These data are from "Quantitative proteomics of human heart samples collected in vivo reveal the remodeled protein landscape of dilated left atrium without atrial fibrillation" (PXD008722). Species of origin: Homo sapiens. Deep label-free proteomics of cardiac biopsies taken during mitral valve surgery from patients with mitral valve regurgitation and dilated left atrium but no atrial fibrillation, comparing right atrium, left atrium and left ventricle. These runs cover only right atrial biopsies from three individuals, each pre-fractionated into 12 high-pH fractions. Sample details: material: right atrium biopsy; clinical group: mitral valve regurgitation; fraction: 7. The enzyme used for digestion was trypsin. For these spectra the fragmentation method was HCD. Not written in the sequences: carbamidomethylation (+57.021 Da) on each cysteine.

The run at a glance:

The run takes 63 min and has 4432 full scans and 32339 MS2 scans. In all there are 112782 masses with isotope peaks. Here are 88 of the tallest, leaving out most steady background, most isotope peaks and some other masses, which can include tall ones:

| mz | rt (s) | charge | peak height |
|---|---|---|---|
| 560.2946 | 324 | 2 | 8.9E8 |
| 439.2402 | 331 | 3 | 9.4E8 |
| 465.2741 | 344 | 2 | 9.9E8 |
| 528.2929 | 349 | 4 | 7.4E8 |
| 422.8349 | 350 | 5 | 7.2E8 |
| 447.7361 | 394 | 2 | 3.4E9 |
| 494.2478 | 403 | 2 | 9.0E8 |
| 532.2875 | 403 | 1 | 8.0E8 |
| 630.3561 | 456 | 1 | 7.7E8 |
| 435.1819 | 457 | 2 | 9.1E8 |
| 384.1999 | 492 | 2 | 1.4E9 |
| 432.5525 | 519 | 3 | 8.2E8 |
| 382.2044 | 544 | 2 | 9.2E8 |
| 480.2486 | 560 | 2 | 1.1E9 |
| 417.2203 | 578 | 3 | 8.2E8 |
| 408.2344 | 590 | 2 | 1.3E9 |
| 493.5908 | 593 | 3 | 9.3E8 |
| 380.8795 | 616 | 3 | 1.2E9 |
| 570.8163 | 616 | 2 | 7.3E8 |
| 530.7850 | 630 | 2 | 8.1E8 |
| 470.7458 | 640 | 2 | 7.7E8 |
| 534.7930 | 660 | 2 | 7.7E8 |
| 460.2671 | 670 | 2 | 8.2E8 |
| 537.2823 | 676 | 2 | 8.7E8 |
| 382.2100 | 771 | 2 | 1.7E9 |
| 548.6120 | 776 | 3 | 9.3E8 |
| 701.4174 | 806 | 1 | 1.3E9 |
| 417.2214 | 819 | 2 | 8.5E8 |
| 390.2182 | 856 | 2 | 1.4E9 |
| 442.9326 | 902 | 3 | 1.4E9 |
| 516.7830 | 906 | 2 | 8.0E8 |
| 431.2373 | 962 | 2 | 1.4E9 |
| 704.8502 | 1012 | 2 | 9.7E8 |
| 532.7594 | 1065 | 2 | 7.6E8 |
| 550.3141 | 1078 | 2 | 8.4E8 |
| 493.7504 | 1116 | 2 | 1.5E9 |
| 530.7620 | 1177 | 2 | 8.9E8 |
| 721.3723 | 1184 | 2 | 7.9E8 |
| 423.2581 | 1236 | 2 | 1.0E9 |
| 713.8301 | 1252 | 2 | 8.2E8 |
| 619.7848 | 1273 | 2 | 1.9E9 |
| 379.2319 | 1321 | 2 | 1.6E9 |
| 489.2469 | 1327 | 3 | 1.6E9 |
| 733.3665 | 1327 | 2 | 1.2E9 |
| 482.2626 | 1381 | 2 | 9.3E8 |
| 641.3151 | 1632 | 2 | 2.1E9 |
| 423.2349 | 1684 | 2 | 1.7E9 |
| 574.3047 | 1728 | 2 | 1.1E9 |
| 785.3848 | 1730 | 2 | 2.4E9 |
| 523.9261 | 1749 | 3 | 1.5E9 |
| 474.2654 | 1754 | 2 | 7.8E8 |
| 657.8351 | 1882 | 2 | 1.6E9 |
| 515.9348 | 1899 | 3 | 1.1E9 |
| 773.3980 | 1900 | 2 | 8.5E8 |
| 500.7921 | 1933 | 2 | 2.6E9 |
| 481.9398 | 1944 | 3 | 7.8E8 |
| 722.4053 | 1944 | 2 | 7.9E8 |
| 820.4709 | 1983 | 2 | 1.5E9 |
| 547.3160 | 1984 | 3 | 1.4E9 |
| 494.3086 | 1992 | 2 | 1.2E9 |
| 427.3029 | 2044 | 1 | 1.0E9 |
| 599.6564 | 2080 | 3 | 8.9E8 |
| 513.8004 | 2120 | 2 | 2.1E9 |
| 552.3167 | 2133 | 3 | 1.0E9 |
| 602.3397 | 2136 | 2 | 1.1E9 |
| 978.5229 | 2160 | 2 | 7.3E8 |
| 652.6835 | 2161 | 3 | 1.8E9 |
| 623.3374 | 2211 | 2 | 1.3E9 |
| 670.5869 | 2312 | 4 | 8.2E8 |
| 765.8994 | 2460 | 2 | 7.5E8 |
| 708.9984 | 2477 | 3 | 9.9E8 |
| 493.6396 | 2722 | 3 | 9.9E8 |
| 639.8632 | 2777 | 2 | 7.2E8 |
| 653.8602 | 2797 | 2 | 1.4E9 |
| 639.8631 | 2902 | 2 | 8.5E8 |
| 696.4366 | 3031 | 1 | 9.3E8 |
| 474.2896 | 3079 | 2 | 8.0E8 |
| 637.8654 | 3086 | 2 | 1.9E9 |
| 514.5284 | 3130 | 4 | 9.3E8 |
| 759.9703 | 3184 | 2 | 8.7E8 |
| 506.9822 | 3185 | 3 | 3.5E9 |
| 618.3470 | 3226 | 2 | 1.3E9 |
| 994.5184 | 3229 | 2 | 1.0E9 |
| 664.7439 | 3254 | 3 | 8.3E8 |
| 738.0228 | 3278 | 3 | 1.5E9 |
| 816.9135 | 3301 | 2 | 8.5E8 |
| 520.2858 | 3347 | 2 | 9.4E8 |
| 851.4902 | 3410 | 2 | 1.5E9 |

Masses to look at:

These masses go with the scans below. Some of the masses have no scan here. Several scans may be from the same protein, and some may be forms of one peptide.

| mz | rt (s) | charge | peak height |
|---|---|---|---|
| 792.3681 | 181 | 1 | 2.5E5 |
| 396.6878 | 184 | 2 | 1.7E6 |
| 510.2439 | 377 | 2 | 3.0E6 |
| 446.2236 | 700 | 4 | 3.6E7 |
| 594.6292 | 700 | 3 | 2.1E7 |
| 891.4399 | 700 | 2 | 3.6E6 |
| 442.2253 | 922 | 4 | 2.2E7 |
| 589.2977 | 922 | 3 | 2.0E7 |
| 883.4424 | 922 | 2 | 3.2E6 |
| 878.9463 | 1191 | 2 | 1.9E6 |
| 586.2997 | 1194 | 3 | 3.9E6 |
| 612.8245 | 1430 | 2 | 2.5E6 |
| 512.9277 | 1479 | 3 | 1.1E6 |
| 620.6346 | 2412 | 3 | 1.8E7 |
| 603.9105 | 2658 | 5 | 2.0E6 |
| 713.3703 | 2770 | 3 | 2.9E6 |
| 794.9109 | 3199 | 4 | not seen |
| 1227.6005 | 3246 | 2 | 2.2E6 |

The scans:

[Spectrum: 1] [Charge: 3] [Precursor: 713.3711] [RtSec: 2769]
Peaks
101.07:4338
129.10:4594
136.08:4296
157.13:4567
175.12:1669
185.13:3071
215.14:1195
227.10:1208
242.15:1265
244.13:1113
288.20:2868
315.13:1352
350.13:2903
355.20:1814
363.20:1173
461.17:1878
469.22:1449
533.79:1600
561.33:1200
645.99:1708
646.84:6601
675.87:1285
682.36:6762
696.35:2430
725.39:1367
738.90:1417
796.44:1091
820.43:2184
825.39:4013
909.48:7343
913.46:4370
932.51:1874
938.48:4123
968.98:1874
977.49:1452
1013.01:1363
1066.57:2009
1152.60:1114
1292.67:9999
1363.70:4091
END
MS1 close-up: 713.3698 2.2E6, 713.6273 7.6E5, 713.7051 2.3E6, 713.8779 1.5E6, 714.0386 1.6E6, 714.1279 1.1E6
Candidate: LAQGEYIAPEKIENIYMR (99%)
Protein: Long-chain-fatty-acid--CoA ligase 1 (ACSL1, P33121)
Ions assigned: 101.07 immonium Q; 136.08 immonium Y; 157.13 a2; 175.12 y1; 185.13 b2; 227.10 internal PE; 315.13 internal QGE; 350.13 internal GEY; 355.20 internal PEK; 469.22 y3; 533.79 y8++; 646.84 y10++; 682.36 y11++; 696.35 y5; 738.90 y12++; 820.43 y13++; 825.39 y6; 913.46 y15++; 938.48 y7; 968.98 y16-NH3++; 977.49 y16++; 1013.01 y17++; 1066.57 y8; 1292.67 y10; 1363.70 y11

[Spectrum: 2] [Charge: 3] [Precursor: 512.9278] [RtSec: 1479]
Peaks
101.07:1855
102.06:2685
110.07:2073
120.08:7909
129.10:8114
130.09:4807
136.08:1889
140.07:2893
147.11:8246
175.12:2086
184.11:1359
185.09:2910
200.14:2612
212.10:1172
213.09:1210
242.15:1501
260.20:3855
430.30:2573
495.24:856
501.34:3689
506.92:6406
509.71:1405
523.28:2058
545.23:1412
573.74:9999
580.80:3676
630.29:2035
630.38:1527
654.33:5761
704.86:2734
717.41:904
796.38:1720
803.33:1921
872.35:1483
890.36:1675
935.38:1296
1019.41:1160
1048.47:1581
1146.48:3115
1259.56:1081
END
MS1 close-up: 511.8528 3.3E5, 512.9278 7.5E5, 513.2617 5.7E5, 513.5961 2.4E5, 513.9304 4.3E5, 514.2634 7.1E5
Candidate: QTFDRDGSEAGLIK (99%)
Protein: Ubiquitin carboxyl-terminal hydrolase 28 (USP28, Q96RU2)
Ions assigned: 101.07 a1; 102.06 immonium E; 120.08 immonium F; 129.10 y1-H2O; 130.09 y1-NH3; 147.11 y1; 212.10 b2-H2O; 213.09 b2-NH3; 242.15 internal AGL; 260.20 y2; 430.30 y4; 501.34 y5; 506.92 p-H2O+++; 509.71 b9-H2O++; 523.28 y10++; 545.23 b10-H2O++; 573.74 b11-H2O++; 580.80 y11++; 630.38 y6; 654.33 y12++; 704.86 y13++; 717.41 y7; 803.33 b7-NH3; 890.36 b8-NH3; 1019.41 b9-NH3; 1146.48 b11-H2O; 1259.56 b12-H2O

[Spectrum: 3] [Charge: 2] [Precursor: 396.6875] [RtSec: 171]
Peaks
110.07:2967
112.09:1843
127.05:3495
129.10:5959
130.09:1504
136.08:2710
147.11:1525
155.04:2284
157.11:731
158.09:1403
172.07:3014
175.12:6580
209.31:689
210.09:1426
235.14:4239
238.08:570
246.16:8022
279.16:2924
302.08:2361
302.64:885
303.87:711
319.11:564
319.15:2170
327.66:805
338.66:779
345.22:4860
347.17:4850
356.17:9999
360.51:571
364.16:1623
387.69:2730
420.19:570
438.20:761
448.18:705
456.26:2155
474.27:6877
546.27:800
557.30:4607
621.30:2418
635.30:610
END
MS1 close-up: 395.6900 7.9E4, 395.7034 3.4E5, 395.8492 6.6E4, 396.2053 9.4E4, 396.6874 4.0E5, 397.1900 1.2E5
Candidate: GNM[+15.9949]EVAR (99%)
Protein: Charged multivesicular body protein 1b (CHMP1B, Q7LBR1)
Ions assigned: 112.09 immonium R-NH3; 155.04 b2-NH3; 157.11 y1-H2O; 158.09 y1-NH3; 172.07 b2; 175.12 y1; 246.16 y2; 302.08 b3-NH3; 302.64 y5-NH3++; 319.11 b3; 345.22 y3; 456.26 y4-H2O; 474.27 y4; 557.30 y5-CH4SO; 621.30 y5

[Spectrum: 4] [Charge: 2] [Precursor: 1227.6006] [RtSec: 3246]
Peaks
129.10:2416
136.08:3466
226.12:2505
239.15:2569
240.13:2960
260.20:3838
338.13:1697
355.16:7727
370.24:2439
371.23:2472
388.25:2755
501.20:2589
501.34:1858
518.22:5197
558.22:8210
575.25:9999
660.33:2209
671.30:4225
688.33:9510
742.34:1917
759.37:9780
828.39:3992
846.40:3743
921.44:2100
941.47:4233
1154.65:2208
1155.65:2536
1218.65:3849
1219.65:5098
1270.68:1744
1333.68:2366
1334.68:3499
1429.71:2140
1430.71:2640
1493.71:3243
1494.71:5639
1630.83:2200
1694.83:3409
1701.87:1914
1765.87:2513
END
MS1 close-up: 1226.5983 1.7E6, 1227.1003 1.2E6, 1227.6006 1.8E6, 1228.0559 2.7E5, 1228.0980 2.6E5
Candidate: AWMWLASDFSDGDAKLEQLAAK with an M+1 precursor (60%)
Protein: E3 SUMO-protein ligase RanBP2 (RANBP2, P49792), if the peptide is right
Ions assigned: 129.10 y1-H2O; 371.23 internal KLE; 575.25 b4; 660.33 a5; 688.33 b5; 759.37 b6; 828.39 b7-H2O; 846.40 b7; 1694.83 y16; 1765.87 y17

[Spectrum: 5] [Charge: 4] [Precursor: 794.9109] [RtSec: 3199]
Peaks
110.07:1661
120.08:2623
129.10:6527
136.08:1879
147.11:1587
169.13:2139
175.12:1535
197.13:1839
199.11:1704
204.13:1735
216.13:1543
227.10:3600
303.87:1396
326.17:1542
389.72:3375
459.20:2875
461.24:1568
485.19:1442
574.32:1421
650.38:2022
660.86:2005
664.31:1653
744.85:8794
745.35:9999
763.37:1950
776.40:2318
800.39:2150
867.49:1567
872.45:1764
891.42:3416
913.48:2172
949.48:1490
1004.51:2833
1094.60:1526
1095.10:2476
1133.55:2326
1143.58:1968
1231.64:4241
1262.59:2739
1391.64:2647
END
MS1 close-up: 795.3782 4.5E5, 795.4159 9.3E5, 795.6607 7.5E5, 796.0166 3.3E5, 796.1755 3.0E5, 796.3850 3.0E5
Candidate: SRGVLHQFSGTETNKIW[+3.9949]PYVYTLFSNK (35%)
Protein: Adenylate kinase 4, mitochondrial (AK4, P27144), if the peptide is right
Ions assigned: 110.07 immonium H; 120.08 immonium F; 129.10 y1-H2O; 136.08 immonium Y; 147.11 y1; 389.72 b7++; 650.38 b6; 872.45 y7; 1231.64 y10

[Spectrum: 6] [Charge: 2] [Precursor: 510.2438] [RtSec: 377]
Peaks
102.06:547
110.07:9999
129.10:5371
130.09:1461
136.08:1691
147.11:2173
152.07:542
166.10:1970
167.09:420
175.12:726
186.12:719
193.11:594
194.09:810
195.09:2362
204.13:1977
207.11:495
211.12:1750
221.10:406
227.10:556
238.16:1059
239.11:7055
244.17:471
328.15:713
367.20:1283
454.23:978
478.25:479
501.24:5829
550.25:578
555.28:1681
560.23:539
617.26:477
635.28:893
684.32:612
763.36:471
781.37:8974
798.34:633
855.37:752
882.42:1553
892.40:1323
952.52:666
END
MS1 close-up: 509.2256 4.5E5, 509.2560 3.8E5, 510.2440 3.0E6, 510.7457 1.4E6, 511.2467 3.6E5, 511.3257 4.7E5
Candidate: HTPETSYGK (99%)
Protein: F-BAR and double SH3 domains protein 2 (FCHSD2, O94868)
Ions assigned: 102.06 immonium E; 110.07 immonium H; 129.10 y1-H2O; 130.09 y1-NH3; 136.08 immonium Y; 147.11 y1; 186.12 y2-H2O; 204.13 y2; 211.12 a2; 221.10 b2-H2O; 227.10 internal PE; 239.11 b2; 328.15 internal TPE; 367.20 y3; 454.23 y4; 501.24 p-H2O++; 555.28 y5; 635.28 b6-H2O; 684.32 y6; 763.36 y7-H2O; 781.37 y7; 798.34 b7-H2O; 855.37 b8-H2O; 882.42 y8

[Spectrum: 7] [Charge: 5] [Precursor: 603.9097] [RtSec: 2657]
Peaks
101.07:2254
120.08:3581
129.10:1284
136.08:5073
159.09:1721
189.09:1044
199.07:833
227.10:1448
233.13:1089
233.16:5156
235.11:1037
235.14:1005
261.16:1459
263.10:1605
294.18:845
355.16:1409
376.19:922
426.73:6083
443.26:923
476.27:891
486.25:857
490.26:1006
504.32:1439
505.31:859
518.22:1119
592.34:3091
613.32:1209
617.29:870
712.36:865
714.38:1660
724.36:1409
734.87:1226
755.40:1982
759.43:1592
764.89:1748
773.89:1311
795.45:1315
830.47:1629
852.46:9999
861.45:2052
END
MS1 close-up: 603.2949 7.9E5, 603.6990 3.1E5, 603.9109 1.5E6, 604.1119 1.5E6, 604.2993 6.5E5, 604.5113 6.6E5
Candidate: FIWTNHKFNVTGTPEQYVPYSTTRK with an M+1 precursor (90%)
Protein: NADH dehydrogenase [ubiquinone] 1 alpha subcomplex subunit 12 (NDUFA12, Q9UI09)
Ions assigned: 101.07 immonium Q; 120.08 immonium F; 129.10 y1-H2O; 136.08 immonium Y; 159.09 immonium W; 189.09 internal ST; 227.10 internal PE; 233.16 a2; 261.16 b2; 355.16 internal PEQ; 426.73 y7++; 476.27 y8++; 490.26 y12+++; 505.31 y4; 518.22 internal PEQY; 592.34 y5; 613.32 y10-NH3++; 617.29 internal PEQYV; 734.87 y12++; 755.40 y6; 764.89 b13-H2O++; 773.89 b13++; 852.46 y7

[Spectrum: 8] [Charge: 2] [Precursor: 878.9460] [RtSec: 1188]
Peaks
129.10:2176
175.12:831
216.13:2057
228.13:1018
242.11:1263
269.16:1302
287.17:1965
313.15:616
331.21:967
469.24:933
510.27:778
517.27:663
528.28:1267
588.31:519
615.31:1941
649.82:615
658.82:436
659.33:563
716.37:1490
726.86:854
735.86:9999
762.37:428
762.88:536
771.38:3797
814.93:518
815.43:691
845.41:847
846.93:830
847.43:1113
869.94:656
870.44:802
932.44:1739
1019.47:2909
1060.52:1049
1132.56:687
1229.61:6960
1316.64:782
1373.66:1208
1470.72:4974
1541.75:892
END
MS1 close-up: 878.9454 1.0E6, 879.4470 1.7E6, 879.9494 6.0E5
Candidate: SKAPGSPLSSEGAAGEGVR (99%)
Protein: CapZ-interacting protein (RCSD1, Q6JBY9)
Ions assigned: 175.12 y1; 216.13 b2; 242.11 internal PGS; 269.16 b3-H2O; 287.17 b3; 313.15 internal APGS; 331.21 y3; 510.27 b6-H2O; 517.27 y5; 528.28 b6; 588.31 y6; 615.31 y13++; 649.82 y14-H2O++; 658.82 y14++; 659.33 y14++ isotope; 716.37 y8; 726.86 y16-H2O++; 735.86 y16++; 762.37 y17-H2O++; 762.88 y17-H2O++ isotope; 771.38 y17++; 845.41 y9; 869.94 p-H2O++; 870.44 p-H2O++ isotope; 932.44 y10; 1019.47 y11; 1132.56 y12; 1229.61 y13; 1316.64 y14; 1373.66 y15; 1470.72 y16; 1541.75 y17

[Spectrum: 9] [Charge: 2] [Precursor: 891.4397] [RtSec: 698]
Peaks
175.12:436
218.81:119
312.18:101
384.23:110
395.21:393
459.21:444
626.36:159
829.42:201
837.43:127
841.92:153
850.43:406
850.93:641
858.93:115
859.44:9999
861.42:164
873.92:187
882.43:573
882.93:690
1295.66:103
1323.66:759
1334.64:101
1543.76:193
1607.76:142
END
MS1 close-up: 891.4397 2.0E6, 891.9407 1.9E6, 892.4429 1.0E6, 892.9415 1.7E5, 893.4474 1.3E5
Candidate: AVGRLEAVSHTSDM[+15.9949]HR (90%)
Protein: Adenylyl cyclase-associated protein 1 (CAP1, Q01518)
Ions assigned: 175.12 y1; 312.18 y2; 384.23 b4; 395.21 y3-CH4SO; 459.21 y3; 626.36 b6; 859.44 p-CH4SO++; 882.43 p-H2O++; 882.93 p-NH3++; 1295.66 a13; 1323.66 b13; 1334.64 y12-CH4SO; 1543.76 b15-CH4SO; 1607.76 b15

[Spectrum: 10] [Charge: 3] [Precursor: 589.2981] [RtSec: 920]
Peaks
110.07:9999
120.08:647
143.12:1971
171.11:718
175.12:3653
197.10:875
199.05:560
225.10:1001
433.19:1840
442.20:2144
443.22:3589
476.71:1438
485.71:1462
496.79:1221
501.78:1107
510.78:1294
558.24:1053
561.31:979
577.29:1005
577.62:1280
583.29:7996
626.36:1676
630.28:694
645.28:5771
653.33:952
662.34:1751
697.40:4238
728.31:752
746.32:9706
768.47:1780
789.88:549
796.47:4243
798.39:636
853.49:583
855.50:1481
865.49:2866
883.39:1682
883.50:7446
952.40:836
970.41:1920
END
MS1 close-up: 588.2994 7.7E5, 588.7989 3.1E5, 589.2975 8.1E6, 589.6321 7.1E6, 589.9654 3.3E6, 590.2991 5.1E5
Against scan 9, the neutral mass is about 15.99 Da lighter. The peaks in common include that scan's b6 and y1. Moved by the same mass: scan 9's y3 to 443.22.
Candidate: AVGRLEAVSHTSDMHR (99%)
Protein: Adenylyl cyclase-associated protein 1 (CAP1, Q01518)
Ions assigned: 110.07 immonium H; 143.12 a2; 171.11 b2; 175.12 y1; 197.10 internal SH-CO; 225.10 internal SH; 433.19 y7-H2O++; 442.20 y7++; 443.22 y3; 476.71 y8-H2O++; 485.71 y8++; 501.78 b10-H2O++; 510.78 b10++; 558.24 y4; 561.31 b11++; 583.29 p-H2O+++; 626.36 b6; 645.28 y5; 653.33 b13-H2O++; 662.34 b13++; 697.40 b7; 728.31 y6-H2O; 746.32 y6; 768.47 a8; 789.88 y14-NH3++; 796.47 b8; 798.39 y14++; 855.50 a9; 865.49 b9-H2O; 883.39 y7; 883.50 b9; 952.40 y8-H2O; 970.41 y8

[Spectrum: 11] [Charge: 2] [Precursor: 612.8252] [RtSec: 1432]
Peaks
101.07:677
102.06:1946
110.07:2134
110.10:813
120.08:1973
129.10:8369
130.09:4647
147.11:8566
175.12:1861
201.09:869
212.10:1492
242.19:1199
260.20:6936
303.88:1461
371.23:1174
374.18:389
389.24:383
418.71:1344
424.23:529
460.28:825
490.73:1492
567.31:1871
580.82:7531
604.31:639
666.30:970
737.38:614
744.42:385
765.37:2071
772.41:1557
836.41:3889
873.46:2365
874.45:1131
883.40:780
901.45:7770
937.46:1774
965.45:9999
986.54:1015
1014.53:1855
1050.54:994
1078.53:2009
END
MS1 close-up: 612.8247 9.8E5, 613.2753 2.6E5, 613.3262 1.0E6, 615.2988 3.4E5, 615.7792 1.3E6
Candidate: M[+15.9949]NRFTVAELK (99%)
Protein: Splicing factor 3B subunit 2 (SF3B2, Q13435)
Ions assigned: 102.06 immonium E; 120.08 immonium F; 129.10 y1-H2O; 130.09 y1-NH3; 147.11 y1; 201.09 internal AE; 242.19 y2-H2O; 260.20 y2; 371.23 y3-H2O; 374.18 b6-H2O++; 389.24 y3; 418.71 b7++; 460.28 y4; 580.82 p-CH4SO++; 604.31 p-NH3++; 666.30 b5; 737.38 a6; 765.37 b6; 772.41 b7-CH4SO; 836.41 b7; 901.45 b8-CH4SO; 937.46 a8; 965.45 b8; 1014.53 b9-CH4SO; 1050.54 a9; 1078.53 b9

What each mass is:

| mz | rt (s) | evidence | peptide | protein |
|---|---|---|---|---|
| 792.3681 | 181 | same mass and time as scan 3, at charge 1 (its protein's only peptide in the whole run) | GNM[+15.9949]EVAR | CHMP1B (rests on one peptide) |
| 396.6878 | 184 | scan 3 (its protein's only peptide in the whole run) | GNM[+15.9949]EVAR | CHMP1B (rests on one peptide) |
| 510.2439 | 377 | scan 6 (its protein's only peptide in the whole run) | HTPETSYGK | FCHSD2 (rests on one peptide) |
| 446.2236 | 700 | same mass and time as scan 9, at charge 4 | AVGRLEAVSHTSDM[+15.9949]HR | CAP1 |
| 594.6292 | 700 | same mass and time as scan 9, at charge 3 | AVGRLEAVSHTSDM[+15.9949]HR | CAP1 |
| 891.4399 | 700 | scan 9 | AVGRLEAVSHTSDM[+15.9949]HR | CAP1 |
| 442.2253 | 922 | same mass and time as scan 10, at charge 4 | AVGRLEAVSHTSDMHR | CAP1 |
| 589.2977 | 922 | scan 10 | AVGRLEAVSHTSDMHR | CAP1 |
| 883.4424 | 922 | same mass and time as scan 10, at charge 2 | AVGRLEAVSHTSDMHR | CAP1 |
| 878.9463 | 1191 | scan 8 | SKAPGSPLSSEGAAGEGVR | RCSD1 |
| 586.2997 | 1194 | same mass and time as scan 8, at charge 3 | SKAPGSPLSSEGAAGEGVR | RCSD1 |
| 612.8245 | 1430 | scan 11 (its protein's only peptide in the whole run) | M[+15.9949]NRFTVAELK | SF3B2 (rests on one peptide) |
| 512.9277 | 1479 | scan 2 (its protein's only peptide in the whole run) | QTFDRDGSEAGLIK | USP28 (rests on one peptide) |
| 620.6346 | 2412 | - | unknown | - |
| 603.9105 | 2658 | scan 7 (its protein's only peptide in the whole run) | FIWTNHKFNVTGTPEQYVPYSTTRK with an M+1 precursor | NDUFA12 (rests on one peptide) |
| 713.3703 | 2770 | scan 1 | LAQGEYIAPEKIENIYMR | ACSL1 |
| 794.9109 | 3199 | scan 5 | SRGVLHQFSGTETNKIW[+3.9949]PYVYTLFSNK (only a guess) | AK4, if the peptide is right |
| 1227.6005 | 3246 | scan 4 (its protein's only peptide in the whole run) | AWMWLASDFSDGDAKLEQLAAK with an M+1 precursor (uncertain) | RANBP2, if the peptide is right (rests on one peptide) |